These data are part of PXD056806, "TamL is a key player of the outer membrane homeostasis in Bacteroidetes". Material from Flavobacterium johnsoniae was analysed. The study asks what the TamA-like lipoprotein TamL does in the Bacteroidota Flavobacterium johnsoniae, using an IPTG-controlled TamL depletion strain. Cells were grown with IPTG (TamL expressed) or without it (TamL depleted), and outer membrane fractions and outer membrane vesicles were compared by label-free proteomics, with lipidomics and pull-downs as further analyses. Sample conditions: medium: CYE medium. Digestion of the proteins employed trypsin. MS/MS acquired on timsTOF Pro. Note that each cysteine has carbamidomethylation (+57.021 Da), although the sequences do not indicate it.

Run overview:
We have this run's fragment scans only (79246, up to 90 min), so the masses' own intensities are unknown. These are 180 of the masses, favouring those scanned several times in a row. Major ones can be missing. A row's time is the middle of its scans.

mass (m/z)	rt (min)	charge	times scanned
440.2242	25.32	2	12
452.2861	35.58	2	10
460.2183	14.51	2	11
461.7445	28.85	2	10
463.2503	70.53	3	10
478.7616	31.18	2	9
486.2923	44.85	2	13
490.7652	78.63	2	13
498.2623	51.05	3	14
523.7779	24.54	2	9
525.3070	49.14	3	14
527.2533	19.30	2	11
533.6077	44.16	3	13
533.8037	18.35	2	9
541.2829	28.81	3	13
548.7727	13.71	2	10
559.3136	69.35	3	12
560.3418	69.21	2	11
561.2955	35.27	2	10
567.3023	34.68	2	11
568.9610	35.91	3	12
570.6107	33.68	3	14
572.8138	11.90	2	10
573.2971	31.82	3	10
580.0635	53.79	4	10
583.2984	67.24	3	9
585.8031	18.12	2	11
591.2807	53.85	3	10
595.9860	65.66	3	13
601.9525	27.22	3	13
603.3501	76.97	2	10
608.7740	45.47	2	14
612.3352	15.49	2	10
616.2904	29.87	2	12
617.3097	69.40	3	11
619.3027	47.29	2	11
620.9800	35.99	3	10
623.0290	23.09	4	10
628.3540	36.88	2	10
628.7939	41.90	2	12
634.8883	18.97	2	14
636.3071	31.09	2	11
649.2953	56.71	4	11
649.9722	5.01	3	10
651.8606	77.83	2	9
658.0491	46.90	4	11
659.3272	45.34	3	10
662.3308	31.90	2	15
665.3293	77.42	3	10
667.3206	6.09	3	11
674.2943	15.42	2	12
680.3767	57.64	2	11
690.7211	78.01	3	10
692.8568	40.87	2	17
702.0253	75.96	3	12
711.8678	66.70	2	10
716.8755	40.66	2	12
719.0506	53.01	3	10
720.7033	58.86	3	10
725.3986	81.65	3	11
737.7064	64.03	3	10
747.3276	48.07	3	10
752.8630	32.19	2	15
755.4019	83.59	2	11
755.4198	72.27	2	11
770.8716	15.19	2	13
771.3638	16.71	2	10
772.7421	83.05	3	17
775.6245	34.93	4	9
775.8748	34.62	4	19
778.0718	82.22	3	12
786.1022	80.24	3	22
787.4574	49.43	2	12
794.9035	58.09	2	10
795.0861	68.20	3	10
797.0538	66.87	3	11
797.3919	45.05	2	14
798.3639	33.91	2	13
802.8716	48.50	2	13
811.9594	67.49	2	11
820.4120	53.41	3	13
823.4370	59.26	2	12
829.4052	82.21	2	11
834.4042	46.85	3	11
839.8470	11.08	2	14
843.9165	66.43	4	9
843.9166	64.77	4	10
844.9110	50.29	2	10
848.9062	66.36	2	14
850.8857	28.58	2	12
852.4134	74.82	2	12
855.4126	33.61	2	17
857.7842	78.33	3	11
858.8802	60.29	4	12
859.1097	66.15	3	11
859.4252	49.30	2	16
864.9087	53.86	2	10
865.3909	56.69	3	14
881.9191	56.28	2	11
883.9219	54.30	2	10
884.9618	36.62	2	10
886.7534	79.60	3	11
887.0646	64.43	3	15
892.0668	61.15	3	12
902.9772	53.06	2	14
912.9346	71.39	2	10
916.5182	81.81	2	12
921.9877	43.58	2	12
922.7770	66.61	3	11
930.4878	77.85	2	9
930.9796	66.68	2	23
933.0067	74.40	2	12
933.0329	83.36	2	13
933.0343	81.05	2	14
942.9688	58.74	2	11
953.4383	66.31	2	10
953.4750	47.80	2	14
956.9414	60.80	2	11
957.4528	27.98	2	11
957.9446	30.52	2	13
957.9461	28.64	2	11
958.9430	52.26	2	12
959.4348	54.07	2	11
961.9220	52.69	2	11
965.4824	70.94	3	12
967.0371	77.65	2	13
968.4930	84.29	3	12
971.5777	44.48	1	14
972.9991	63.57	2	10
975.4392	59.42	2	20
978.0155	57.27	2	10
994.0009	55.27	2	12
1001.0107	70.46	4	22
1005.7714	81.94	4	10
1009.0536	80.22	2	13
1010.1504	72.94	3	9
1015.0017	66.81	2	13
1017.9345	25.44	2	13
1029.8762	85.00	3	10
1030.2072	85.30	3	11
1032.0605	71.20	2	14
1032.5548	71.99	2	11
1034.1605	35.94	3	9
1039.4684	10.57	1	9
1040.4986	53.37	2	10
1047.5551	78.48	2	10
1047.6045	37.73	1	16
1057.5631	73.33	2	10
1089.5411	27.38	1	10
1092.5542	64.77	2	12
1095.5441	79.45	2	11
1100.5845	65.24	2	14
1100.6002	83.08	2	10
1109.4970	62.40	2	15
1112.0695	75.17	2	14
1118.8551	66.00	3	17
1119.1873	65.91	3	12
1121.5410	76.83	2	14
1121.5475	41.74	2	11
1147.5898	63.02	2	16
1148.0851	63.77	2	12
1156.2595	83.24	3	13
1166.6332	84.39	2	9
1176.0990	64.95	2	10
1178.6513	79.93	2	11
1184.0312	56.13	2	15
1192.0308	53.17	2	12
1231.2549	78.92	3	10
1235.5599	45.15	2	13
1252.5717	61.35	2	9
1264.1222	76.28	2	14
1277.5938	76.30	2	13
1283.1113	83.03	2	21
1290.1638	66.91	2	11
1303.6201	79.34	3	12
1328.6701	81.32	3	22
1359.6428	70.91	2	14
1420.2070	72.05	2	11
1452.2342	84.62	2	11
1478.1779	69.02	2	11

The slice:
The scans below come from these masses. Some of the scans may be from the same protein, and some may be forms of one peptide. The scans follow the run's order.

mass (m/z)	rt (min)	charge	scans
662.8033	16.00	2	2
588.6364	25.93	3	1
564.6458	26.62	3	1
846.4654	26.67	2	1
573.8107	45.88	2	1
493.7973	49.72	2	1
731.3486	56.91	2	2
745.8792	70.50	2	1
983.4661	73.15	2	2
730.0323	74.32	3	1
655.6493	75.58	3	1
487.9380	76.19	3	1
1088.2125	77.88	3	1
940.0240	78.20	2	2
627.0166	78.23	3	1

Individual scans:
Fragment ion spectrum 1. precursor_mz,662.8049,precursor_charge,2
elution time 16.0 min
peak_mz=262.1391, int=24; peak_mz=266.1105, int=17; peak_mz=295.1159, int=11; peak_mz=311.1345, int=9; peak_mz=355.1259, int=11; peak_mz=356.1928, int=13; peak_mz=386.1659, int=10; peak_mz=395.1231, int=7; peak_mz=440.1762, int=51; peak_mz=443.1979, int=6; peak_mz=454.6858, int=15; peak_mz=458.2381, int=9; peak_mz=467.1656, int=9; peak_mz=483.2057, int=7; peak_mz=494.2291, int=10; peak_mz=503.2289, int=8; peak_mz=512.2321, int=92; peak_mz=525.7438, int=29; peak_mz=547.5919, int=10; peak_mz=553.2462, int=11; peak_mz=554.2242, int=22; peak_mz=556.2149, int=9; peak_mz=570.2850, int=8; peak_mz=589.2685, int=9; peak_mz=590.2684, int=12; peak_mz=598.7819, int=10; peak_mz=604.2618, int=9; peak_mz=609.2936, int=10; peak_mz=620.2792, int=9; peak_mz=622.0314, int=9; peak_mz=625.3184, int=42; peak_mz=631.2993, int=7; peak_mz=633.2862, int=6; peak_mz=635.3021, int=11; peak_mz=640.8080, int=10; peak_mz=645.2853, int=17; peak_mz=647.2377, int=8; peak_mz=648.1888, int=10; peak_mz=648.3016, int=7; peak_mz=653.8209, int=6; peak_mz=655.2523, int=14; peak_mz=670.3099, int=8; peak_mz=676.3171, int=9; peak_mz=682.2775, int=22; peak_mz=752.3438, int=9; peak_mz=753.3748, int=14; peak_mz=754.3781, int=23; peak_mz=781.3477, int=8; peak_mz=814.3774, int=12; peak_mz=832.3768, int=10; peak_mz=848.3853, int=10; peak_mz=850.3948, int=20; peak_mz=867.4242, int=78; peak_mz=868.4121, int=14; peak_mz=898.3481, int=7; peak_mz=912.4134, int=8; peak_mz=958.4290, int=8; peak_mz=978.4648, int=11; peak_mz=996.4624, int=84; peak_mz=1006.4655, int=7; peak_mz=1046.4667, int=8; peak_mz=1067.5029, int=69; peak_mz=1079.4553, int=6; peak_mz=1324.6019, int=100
Matched peaks: 262.1391: y2 | 512.2321: y4 | 625.3184: y5 | 753.3748: y6 | 867.4242: y7 | 996.4624: y8 | 1067.5029: y9 | 494.2291: y4-H2O | 850.3948: y7-NH3 | 978.4648: y8-H2O | 525.7438: y9-NH3²⁺ | 589.2685: y11-H2O²⁺ | 311.1345: b4-H2O | 440.1762: b5-H2O | 554.2242: b6-H2O | 682.2775: b7-H2O | 958.4290: b9-H2O | 1324.6019: p | 356.1928: internal-NQI | 386.1659: internal-AAEN
Sequence: EGAAENQIYSDK
Confidence: 99%

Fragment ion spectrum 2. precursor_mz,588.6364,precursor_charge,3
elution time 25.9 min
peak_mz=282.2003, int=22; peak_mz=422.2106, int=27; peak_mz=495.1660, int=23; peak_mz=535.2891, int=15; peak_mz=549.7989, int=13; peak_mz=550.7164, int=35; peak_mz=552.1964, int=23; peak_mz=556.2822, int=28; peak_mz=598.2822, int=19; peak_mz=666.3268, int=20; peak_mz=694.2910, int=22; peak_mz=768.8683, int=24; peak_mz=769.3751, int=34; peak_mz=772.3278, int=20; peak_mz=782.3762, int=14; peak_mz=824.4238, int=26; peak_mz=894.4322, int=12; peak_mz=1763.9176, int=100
Matched peaks: 422.2106: y4 | 535.2891: y5 | 666.3268: y6 | 894.4322: y8 | 768.8683: y14²⁺ | 549.7989: b10²⁺ | 824.4238: y15-NH3²⁺ | 769.3751: y14²⁺ 13C
Sequence: VKAEGQEKEVMLMGSK
Confidence: 90%

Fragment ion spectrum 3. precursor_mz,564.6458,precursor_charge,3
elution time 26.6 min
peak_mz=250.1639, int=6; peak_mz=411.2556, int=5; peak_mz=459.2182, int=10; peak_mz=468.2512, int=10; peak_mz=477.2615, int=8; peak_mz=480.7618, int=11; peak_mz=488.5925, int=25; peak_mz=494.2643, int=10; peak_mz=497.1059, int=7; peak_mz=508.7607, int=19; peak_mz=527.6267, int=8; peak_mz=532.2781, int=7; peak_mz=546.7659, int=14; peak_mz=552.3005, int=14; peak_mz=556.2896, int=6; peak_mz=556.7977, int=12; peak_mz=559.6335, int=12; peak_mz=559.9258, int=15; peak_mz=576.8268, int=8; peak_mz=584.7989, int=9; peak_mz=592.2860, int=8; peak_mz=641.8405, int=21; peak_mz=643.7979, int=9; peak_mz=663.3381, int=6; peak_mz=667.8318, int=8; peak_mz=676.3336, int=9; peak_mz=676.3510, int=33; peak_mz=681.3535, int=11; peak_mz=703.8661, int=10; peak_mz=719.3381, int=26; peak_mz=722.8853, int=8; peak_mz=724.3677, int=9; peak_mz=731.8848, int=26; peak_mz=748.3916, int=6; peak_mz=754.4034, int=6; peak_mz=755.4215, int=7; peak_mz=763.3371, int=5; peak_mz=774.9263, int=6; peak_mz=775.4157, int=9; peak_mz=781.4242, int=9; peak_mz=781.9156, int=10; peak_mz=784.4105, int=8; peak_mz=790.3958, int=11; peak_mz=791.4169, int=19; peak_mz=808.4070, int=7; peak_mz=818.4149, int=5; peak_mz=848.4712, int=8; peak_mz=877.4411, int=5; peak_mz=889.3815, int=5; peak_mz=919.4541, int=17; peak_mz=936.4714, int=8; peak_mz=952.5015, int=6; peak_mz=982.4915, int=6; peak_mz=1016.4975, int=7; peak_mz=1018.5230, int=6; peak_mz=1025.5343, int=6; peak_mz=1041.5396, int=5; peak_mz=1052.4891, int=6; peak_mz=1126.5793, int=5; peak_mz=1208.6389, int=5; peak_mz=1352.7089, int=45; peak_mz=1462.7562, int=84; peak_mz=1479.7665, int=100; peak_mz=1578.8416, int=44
Matched peaks: 552.3005: y4 | 681.3535: y5 | 676.3510: y11²⁺ | 1479.7665: y12 | 1578.8416: y13 | 784.4105: b7 | 663.3381: y5-H2O | 1462.7562: y12-NH3 | 731.8848: y12-NH3²⁺ | 781.4242: y13-NH3²⁺
Sequence: LVQAEKDKVEYLEK
Confidence: 90%

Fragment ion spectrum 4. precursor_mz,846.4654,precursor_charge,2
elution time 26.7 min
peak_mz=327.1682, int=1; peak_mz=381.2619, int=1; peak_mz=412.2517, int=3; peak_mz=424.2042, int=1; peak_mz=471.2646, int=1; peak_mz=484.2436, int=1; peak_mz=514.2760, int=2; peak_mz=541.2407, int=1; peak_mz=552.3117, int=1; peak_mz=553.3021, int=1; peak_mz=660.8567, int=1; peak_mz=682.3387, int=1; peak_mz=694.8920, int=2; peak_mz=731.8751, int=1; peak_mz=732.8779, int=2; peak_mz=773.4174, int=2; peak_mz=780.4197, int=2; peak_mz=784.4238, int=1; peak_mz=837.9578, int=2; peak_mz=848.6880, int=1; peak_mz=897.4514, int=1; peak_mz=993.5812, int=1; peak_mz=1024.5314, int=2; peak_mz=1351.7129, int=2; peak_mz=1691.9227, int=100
Matched peaks: 552.3117: y4 | 780.4197: y6 | 1351.7129: y11 | 412.2517: b4 | 784.4238: b7 | 773.4174: b13²⁺ | 731.8751: y12-NH3²⁺ | 993.5812: b9-H2O | 837.9578: p-NH3²⁺ | 1691.9227: p
Sequence: LVQAEKDKVEYLEK
Confidence: 90%

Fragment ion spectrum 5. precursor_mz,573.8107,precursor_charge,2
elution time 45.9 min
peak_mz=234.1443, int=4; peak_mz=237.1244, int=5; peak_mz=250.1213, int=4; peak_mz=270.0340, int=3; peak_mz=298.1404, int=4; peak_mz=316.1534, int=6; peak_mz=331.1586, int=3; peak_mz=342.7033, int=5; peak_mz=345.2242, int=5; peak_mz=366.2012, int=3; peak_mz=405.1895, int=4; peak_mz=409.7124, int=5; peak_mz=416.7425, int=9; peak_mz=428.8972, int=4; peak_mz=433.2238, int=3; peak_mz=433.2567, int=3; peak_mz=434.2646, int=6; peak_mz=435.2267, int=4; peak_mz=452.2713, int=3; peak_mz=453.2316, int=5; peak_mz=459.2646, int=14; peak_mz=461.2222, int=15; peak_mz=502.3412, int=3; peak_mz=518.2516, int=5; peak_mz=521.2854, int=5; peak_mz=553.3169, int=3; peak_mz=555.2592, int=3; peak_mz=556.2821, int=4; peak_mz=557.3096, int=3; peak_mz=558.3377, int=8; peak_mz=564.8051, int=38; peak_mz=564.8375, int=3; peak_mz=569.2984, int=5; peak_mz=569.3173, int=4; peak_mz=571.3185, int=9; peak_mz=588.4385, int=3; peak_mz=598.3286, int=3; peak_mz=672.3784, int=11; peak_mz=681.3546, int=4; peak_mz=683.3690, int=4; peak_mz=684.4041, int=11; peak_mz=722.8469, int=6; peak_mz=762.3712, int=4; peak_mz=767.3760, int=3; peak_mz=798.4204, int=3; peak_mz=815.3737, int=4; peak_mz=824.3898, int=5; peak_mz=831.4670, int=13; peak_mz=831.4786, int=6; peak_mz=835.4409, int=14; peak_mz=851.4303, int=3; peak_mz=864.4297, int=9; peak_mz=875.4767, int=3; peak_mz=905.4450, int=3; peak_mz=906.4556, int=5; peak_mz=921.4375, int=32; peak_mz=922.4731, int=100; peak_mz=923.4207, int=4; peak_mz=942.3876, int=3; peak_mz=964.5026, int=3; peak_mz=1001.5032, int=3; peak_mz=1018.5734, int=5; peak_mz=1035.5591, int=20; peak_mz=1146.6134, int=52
Matched peaks: 234.1443: y2 | 434.2646: y4 | 571.3185: y5 | 684.4041: y6 | 342.7033: y6²⁺ | 831.4670: y7 | 316.1534: b3 | 553.3169: y5-H2O | 298.1404: b3-H2O | 564.8051: p-H2O²⁺ | 1146.6134: p
Sequence: ESVFLHLSSK
Confidence: 99%

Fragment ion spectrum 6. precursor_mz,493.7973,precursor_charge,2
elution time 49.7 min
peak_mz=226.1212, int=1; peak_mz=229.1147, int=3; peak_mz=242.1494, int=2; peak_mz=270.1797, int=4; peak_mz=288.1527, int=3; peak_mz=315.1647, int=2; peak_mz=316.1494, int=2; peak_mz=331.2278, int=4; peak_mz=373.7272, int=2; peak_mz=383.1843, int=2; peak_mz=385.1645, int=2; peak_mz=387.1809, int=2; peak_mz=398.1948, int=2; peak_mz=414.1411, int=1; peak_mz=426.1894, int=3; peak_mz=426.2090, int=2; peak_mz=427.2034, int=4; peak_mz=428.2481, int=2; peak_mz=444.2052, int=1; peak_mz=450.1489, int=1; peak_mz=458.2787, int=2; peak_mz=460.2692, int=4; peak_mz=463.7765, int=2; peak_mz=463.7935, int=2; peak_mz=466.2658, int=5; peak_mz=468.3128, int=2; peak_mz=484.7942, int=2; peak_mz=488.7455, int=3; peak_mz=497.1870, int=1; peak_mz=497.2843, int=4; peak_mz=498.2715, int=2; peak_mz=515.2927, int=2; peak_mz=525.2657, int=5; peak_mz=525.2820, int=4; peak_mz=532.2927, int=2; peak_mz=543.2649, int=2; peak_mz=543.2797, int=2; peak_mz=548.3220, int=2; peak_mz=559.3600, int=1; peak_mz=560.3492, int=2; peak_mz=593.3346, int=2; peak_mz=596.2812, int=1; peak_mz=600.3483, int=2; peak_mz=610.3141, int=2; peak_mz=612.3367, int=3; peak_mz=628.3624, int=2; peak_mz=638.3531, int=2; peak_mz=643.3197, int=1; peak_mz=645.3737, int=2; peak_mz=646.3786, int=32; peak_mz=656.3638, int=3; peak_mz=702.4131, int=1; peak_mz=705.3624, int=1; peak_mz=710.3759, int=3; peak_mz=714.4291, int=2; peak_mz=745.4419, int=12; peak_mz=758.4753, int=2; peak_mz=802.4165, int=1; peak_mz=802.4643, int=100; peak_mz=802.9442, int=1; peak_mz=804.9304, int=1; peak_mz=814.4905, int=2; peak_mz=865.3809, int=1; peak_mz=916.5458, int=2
Matched peaks: 331.2278: y3 | 460.2692: y4 | 646.3786: y6 | 745.4419: y7 | 802.4643: y8 | 458.2787: y9²⁺ | 242.1494: b3 | 428.2481: b5 | 656.3638: b7 | 628.3624: y6-H2O | 638.3531: b7-H2O | 484.7942: p-H2O²⁺ | 270.1797: internal-LGV | 316.1494: internal-SVE
Sequence: ALGVSVEAIK
Confidence: 95%
Other contenders: ALGVSVEALK - 5%
These differ only by I and L, which have the same mass.

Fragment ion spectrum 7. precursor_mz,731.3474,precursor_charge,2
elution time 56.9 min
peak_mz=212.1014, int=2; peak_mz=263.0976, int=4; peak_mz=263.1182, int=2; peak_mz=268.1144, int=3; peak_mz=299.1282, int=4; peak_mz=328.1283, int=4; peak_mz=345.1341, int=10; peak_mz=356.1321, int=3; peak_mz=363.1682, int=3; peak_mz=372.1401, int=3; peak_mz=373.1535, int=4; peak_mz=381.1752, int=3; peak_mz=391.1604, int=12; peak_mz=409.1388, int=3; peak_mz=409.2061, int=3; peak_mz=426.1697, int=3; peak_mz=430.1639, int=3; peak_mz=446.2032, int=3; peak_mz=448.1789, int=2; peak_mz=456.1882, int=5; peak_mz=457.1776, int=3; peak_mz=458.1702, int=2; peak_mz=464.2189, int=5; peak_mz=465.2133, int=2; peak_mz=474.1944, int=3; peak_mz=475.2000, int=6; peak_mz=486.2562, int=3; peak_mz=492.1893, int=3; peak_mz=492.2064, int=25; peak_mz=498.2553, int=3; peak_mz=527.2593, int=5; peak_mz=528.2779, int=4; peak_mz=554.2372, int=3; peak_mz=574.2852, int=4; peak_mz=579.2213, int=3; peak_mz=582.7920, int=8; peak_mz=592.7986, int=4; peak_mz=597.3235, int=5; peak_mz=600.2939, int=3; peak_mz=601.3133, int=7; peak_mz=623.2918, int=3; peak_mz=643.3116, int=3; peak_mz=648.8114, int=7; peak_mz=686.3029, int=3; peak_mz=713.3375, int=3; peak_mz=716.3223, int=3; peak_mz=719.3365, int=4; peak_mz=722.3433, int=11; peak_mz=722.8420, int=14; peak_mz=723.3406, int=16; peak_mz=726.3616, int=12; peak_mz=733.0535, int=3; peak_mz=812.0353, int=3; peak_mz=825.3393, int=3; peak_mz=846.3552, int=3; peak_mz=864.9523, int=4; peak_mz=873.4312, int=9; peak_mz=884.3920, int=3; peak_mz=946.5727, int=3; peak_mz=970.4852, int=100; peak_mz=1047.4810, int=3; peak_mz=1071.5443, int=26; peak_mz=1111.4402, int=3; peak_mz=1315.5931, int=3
Matched peaks: 498.2553: y4 | 597.3235: y5 | 726.3616: y6 | 873.4312: y7 | 970.4852: y8 | 1071.5443: y9 | 600.2939: y10²⁺ | 263.0976: b2 | 391.1604: b3 | 492.2064: b4 | 1315.5931: b11 | 527.2593: y9-H2O²⁺ | 648.8114: y11-H2O²⁺ | 373.1535: b3-H2O | 474.1944: b4-H2O | 1047.4810: b9-H2O | 363.1682: a3 | 722.3433: p-H2O²⁺ | 722.8420: p-NH3²⁺ | 574.2852: internal-PFEVT | 723.3406: p-NH3²⁺ 13C
Sequence: FDQTPFEVTYSK
Confidence: 99%

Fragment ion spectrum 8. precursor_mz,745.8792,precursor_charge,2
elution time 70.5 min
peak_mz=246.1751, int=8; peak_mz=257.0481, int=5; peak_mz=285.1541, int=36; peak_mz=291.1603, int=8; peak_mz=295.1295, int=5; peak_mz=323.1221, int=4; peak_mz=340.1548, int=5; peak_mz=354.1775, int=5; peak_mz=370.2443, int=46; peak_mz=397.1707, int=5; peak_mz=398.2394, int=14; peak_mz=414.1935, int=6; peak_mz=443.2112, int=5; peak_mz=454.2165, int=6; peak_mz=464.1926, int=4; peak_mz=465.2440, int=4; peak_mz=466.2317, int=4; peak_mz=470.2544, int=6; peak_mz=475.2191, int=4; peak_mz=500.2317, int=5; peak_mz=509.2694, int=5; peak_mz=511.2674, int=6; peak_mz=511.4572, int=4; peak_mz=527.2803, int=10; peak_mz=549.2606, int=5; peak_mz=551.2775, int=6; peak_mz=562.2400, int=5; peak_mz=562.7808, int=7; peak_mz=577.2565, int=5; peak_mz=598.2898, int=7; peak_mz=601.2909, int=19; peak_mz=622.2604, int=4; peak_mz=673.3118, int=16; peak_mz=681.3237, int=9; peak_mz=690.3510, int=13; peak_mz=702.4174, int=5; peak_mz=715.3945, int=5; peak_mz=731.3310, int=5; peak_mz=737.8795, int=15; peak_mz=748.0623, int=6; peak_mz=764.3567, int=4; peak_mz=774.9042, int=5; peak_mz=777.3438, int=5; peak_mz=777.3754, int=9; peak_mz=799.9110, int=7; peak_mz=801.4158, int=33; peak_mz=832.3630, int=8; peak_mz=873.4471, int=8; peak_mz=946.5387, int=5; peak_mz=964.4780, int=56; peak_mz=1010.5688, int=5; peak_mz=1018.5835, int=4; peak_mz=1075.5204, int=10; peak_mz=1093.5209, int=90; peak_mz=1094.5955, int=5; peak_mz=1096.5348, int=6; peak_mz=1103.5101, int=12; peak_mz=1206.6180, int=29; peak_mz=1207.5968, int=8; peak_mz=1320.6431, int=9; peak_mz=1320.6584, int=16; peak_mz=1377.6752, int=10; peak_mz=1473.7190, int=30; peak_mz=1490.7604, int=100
Matched peaks: 601.2909: y5 | 801.4158: y7 | 964.4780: y8 | 1093.5209: y9 | 1206.6180: y10 | 1320.6431: y11 | 1377.6752: y12 | 285.1541: b3 | 398.2394: b4 | 527.2803: b5 | 690.3510: b6 | 777.3754: b7 | 1075.5204: y9-H2O | 509.2694: b5-H2O | 673.3118: b6-NH3 | 873.4471: b8-NH3 | 370.2443: a4 | 1490.7604: p
Sequence: IGNIEYSLFYGSK
Confidence: 99%

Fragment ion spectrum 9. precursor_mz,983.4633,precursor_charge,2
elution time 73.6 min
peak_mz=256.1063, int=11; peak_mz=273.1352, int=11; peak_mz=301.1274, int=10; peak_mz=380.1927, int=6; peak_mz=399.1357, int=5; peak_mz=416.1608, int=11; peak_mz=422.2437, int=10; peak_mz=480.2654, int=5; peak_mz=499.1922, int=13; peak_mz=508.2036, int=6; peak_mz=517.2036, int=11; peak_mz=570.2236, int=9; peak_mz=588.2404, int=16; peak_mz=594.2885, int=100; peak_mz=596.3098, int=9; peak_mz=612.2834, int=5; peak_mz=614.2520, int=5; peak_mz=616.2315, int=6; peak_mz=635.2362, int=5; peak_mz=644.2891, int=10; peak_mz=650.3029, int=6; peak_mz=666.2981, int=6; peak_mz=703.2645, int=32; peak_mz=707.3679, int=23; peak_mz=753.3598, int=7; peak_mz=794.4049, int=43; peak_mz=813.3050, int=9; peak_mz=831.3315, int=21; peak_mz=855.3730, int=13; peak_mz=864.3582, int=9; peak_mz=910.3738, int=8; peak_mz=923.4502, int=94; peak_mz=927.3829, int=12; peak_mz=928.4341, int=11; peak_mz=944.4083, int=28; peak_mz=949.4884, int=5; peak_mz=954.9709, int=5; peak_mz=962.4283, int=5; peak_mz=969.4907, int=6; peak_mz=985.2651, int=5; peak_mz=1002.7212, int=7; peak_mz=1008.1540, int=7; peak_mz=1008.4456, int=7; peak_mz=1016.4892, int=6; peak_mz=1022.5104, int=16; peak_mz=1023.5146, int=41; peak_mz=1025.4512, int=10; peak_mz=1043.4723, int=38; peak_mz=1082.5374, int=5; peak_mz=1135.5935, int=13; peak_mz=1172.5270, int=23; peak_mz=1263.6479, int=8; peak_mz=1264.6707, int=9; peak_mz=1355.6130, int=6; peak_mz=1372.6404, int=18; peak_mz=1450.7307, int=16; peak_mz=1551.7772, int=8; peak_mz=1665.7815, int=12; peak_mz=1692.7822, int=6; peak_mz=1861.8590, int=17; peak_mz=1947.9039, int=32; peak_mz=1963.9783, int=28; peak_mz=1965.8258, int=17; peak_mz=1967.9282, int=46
Matched peaks: 422.2437: y3 | 594.2885: y5 | 707.3679: y6 | 794.4049: y7 | 923.4502: y8 | 1022.5104: y9 | 1135.5935: y10 | 1263.6479: y11 | 1665.7815: y15 | 301.1274: b2 | 416.1608: b3 | 517.2036: b4 | 588.2404: b5 | 703.2645: b6 | 831.3315: b7 | 944.4083: b8 | 1043.4723: b9 | 1172.5270: b10 | 1372.6404: b12 | 399.1357: b3-NH3 | 499.1922: b4-H2O | 570.2236: b5-H2O | 813.3050: b7-H2O | 927.3829: b8-NH3 | 1025.4512: b9-H2O | 1355.6130: b12-NH3 | 273.1352: a2
Sequence: NWDTADQLVESIN(deam)GFQK
Confidence: 90%

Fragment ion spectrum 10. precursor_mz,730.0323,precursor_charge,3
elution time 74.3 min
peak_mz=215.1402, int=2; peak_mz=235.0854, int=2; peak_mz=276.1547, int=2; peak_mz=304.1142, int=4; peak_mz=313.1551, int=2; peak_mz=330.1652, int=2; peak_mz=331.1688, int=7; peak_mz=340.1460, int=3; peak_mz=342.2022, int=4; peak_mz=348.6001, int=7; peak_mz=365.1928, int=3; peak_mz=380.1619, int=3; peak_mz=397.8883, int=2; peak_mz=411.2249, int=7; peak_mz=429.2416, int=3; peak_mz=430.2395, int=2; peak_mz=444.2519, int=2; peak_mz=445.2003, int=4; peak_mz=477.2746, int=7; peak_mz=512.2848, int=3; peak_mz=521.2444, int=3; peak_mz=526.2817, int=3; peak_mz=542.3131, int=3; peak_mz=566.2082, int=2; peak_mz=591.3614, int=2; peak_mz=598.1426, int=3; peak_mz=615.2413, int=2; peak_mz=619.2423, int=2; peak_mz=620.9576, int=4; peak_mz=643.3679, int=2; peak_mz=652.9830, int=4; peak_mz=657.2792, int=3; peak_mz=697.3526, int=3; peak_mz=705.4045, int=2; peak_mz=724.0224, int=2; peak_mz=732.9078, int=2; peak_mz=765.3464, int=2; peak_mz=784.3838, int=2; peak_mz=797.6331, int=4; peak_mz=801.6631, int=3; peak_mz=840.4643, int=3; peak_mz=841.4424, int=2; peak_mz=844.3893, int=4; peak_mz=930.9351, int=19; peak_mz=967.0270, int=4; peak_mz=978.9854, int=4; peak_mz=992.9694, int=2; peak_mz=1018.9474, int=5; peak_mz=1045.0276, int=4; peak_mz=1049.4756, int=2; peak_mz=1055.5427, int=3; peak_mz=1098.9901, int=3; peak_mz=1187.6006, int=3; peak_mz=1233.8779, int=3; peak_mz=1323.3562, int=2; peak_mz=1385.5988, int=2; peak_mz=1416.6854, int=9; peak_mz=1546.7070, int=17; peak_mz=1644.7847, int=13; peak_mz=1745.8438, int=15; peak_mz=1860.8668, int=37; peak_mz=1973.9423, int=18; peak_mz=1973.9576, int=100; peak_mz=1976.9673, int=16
Matched peaks: 276.1547: y2 | 840.4643: y7 | 1055.5427: y9 | 1416.6854: y12 | 1644.7847: y14 | 1745.8438: y15 | 1860.8668: y16 | 930.9351: y16²⁺ | 620.9576: y16³⁺ | 1973.9423: y17 | 215.1402: b2 | 643.3679: b6 | 526.2817: b5-H2O | 724.0224: p-H2O³⁺ | 330.1652: internal-IDT | 342.2022: internal-IID | 365.1928: internal-HNI
Sequence: TIIDTVETEMQSHNISLEK
Confidence: 99%

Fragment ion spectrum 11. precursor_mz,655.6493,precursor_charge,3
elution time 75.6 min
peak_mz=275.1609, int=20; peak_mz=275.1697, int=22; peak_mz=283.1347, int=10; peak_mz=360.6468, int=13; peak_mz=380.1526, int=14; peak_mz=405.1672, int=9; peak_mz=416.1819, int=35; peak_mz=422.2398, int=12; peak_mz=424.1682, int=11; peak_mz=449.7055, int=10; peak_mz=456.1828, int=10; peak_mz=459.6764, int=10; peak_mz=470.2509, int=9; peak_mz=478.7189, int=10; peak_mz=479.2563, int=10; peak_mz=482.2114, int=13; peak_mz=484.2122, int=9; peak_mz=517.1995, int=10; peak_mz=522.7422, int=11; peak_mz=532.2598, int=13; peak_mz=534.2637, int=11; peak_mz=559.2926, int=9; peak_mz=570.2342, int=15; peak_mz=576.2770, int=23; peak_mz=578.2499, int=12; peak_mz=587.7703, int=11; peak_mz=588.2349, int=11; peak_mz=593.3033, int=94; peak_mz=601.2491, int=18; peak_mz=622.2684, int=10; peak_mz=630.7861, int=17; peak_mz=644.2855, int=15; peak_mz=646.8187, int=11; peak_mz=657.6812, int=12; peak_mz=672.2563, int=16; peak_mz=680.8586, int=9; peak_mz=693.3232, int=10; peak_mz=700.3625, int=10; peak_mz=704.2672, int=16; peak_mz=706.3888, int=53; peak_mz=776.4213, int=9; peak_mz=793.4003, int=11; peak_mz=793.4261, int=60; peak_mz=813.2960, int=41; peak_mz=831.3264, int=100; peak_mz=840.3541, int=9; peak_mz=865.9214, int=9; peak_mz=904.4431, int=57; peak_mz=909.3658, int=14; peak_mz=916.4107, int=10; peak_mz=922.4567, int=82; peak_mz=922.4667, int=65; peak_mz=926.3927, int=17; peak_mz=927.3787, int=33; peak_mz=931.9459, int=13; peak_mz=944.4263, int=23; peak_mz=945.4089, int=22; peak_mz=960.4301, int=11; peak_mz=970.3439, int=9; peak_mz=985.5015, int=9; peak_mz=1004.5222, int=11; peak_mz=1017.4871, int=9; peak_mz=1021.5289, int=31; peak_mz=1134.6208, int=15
Against scan 9, the neutral mass is about 0.99 Da lighter. The peaks in common include that scan's b4, b5, b7, b8 and y3. Shifted by that mass: that scan's y5 to 593.3033, y6 to 706.3888, y7 to 793.4261, y8 to 922.4667, y9 to 1021.5289.
Matched peaks: 275.1697: y2 | 422.2398: y3 | 479.2563: y4 | 593.3033: y5 | 706.3888: y6 | 793.4261: y7 | 922.4667: y8 | 1021.5289: y9 | 1134.6208: y10 | 517.1995: b4 | 588.2349: b5 | 831.3264: b7 | 944.4263: b8 | 576.2770: y5-NH3 | 904.4431: y8-H2O | 1004.5222: y9-NH3 | 559.2926: y10-NH3²⁺ | 570.2342: b5-H2O | 926.3927: b8-H2O | 927.3787: b8-NH3 | 916.4107: a8
Sequence: NWDTADQLVESINGFQK
Confidence: 99%

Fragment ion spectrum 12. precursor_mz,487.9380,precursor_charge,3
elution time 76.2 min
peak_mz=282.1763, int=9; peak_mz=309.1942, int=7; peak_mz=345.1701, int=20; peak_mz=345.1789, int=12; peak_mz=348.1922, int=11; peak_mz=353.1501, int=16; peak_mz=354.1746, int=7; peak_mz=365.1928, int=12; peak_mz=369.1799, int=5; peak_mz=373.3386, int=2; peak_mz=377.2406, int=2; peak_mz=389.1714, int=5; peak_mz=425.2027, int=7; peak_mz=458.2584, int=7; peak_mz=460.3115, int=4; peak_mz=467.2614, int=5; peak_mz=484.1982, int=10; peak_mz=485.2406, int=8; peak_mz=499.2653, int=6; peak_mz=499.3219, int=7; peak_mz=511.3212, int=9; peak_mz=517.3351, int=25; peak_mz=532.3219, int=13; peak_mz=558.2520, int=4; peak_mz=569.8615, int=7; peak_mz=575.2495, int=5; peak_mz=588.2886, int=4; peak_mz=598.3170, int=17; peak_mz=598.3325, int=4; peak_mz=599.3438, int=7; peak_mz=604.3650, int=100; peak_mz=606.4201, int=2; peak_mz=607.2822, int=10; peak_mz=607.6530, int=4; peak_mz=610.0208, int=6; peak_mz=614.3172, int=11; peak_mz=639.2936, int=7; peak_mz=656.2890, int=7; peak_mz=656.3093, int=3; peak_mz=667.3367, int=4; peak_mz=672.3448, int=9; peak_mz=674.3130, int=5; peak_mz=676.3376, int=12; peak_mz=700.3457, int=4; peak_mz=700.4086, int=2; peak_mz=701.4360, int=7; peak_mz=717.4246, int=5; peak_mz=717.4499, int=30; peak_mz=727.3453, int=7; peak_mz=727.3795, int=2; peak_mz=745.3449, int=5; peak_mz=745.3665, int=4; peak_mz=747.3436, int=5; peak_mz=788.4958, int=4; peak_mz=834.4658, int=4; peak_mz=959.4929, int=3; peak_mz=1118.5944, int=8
Matched peaks: 460.3115: y4 | 517.3351: y5 | 604.3650: y6 | 717.4499: y7 | 788.4958: y8 | 674.3130: b6 | 745.3449: b7 | 499.3219: y5-H2O | 1118.5944: y11-NH3 | 309.1942: b3-H2O | 656.3093: b6-H2O | 727.3453: b7-H2O | 345.1789: internal-LSGS
Sequence: VNLMESALSGSILK
Confidence: 90%

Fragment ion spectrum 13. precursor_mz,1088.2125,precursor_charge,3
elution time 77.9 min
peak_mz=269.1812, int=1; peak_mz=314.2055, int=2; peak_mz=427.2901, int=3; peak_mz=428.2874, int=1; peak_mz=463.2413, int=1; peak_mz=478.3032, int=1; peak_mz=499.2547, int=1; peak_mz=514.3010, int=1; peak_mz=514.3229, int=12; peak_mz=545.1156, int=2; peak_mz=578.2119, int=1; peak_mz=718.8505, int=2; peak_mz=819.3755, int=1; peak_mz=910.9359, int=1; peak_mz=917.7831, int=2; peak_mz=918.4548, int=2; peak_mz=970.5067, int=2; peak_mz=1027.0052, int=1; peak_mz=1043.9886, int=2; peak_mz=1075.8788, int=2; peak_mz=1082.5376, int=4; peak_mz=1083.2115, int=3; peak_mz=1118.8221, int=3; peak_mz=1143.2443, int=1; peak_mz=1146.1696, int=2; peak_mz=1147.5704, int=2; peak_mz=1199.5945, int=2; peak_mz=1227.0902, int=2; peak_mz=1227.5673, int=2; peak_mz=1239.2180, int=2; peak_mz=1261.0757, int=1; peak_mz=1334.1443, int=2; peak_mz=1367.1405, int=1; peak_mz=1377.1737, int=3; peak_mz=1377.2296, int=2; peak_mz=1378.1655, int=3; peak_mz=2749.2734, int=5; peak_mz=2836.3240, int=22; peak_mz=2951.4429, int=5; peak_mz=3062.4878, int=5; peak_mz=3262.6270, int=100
Matched peaks: 1199.5945: y10 | 2749.2734: y24 | 2836.3240: y25 | 3062.4878: y27 | 314.2055: b3 | 427.2901: b4 | 514.3229: b5 | 1082.5376: p-NH3³⁺
Sequence: SLLLSPVTNNDFSIDGKFDQTPFEVTYSK
Confidence: 60%

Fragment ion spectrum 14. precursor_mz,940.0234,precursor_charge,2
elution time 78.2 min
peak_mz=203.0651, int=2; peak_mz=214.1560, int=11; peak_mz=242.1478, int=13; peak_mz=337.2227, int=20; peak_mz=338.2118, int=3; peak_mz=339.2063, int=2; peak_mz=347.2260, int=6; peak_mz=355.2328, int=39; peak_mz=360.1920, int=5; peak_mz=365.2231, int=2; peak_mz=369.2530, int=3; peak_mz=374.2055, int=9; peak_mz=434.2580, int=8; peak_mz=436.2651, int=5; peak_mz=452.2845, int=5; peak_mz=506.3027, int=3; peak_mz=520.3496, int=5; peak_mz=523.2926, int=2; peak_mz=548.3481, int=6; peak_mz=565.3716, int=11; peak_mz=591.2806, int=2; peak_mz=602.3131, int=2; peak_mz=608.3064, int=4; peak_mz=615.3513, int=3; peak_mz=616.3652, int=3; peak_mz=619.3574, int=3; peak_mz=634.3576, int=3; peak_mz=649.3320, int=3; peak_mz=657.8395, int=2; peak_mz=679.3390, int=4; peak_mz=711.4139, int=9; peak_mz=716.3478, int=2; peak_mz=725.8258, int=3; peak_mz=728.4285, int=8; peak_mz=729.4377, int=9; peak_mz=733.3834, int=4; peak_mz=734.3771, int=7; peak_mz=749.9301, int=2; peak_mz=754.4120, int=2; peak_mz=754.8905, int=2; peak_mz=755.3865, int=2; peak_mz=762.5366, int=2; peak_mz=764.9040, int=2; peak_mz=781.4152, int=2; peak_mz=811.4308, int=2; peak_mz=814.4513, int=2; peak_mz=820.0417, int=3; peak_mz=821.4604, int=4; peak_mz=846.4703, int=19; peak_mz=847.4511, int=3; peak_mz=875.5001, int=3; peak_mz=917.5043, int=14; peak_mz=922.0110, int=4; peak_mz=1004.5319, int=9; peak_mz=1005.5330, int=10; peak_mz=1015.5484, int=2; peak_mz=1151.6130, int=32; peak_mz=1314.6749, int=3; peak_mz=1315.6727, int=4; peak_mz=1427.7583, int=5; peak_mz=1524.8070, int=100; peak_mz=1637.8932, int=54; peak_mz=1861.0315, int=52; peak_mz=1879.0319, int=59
Matched peaks: 347.2260: y3 | 434.2580: y4 | 733.3834: y7 | 846.4703: y8 | 917.5043: y9 | 1004.5319: y10 | 1151.6130: y11 | 1314.6749: y12 | 657.8395: y12²⁺ | 1427.7583: y13 | 1524.8070: y14 | 1637.8932: y15 | 242.1478: b2 | 355.2328: b3 | 452.2845: b4 | 565.3716: b5 | 728.4285: b6 | 875.5001: b7 | 602.3131: y6-NH3 | 716.3478: y7-NH3 | 649.3320: y12-NH3²⁺ | 337.2227: b3-H2O | 338.2118: b3-NH3 | 548.3481: b5-NH3 | 711.4139: b6-NH3 | 1015.5484: b9-H2O | 214.1560: a2 | 1879.0319: p | 374.2055: internal-PLY | 608.3064: internal-PLYFS | 1005.5330: y10 13C
Sequence: QILPLYFSALNNASISK
Confidence: 99%

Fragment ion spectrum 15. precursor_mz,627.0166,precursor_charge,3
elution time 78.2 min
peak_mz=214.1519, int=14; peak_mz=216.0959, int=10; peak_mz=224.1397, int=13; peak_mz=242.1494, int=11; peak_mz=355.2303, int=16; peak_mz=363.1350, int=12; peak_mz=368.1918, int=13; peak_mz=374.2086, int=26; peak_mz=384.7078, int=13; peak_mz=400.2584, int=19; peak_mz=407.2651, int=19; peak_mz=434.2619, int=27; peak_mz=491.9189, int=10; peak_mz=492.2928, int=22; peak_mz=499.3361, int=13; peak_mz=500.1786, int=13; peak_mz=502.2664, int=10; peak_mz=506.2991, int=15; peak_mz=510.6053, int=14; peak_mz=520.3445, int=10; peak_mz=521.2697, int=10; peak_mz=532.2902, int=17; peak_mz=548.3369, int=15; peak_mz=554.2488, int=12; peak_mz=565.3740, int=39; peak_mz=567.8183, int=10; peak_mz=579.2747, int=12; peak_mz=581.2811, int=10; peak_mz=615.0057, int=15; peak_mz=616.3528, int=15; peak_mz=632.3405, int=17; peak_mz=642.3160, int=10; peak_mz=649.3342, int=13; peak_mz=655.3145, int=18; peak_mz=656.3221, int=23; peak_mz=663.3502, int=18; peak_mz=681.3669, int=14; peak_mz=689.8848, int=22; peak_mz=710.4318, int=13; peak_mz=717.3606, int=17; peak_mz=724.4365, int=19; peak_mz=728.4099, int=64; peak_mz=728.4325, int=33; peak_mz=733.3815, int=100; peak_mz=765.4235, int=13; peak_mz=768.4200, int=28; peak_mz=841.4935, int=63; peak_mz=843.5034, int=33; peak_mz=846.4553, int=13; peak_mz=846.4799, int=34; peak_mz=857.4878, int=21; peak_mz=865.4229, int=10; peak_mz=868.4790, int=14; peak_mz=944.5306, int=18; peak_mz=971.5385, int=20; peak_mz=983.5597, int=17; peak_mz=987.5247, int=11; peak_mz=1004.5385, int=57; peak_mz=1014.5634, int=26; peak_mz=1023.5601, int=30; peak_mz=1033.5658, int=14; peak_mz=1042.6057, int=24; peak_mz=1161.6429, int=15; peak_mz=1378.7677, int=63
The same neutral mass as scan 14, in a different charge state and at about the same time. Shared peaks include that scan's b2, b3, b5, b6, y4, y7, y8 and y10.
Matched peaks: 434.2619: y4 | 733.3815: y7 | 846.4799: y8 | 1004.5385: y10 | 242.1494: b2 | 355.2303: b3 | 565.3740: b5 | 728.4325: b6 | 1033.5658: b9 | 987.5247: y10-NH3 | 649.3342: y12-NH3²⁺ | 224.1397: b2-H2O | 548.3369: b5-NH3 | 710.4318: b6-H2O | 857.4878: b7-H2O | 944.5306: b8-H2O | 214.1519: a2 | 374.2086: internal-PLY
Sequence: QILPLYFSALNNASISK
Confidence: 99%

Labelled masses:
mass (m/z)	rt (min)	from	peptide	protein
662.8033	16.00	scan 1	EGAAENQIYSDK	Cytochrome c-type biogenesis protein CcsB (A0A1M5SLW5)
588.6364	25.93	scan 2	VKAEGQEKEVMLMGSK	Cytochrome c-type biogenesis protein CcsB (A0A1M5SLW5)
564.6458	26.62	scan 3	LVQAEKDKVEYLEK	Transcriptional regulator, XRE family (A5FDT1)
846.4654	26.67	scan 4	LVQAEKDKVEYLEK	Transcriptional regulator, XRE family (A5FDT1)
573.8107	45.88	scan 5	ESVFLHLSSK	NusB antitermination factor (A0A1M5PV24)
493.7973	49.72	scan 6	ALGVSVEAIK	Transcriptional regulator, XRE family (A5FDT1)
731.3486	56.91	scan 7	FDQTPFEVTYSK	Cytochrome c-type biogenesis protein CcsB (A0A1M5SLW5)
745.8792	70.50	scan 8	IGNIEYSLFYGSK	Cytochrome c-type biogenesis protein CcsB (A0A1M5SLW5)
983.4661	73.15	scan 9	NWDTADQLVESIN(deam)GFQK	Cytochrome c-type biogenesis protein CcsB (A0A1M5SLW5)
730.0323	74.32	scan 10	TIIDTVETEMQSHNISLEK	Cytochrome b561 (A0A1M5W963)
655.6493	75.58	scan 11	NWDTADQLVESINGFQK	Cytochrome c-type biogenesis protein CcsB (A0A1M5SLW5)
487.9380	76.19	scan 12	VNLMESALSGSILK	Cytochrome c-type biogenesis protein CcsB (A0A1M5SLW5)
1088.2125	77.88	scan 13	SLLLSPVTNNDFSIDGKFDQTPFEVTYSK (uncertain)	Cytochrome c-type biogenesis protein CcsB (A0A1M5SLW5), if the peptide is right
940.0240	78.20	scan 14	QILPLYFSALNNASISK	Cytochrome c-type biogenesis protein CcsB (A0A1M5SLW5)
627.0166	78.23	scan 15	QILPLYFSALNNASISK	Cytochrome c-type biogenesis protein CcsB (A0A1M5SLW5)

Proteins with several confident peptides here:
- Scans 1, 2, 7, 8, 9, 11, 12, 14 and 15: 7 peptides of Cytochrome c-type biogenesis protein CcsB (SAMN05444388_11031, A0A1M5SLW5). These scans cover residues 109-120, 160-171, 311-326, 337-349, 665-678 and 711-744 of its 1074 residues. Scan 13 may belong here too.
- Scans 3, 4 and 6: 2 peptides of Transcriptional regulator, XRE family (Fjoh_3628, A5FDT1). These scans cover residues 59-68 and 117-130 of its 135 residues.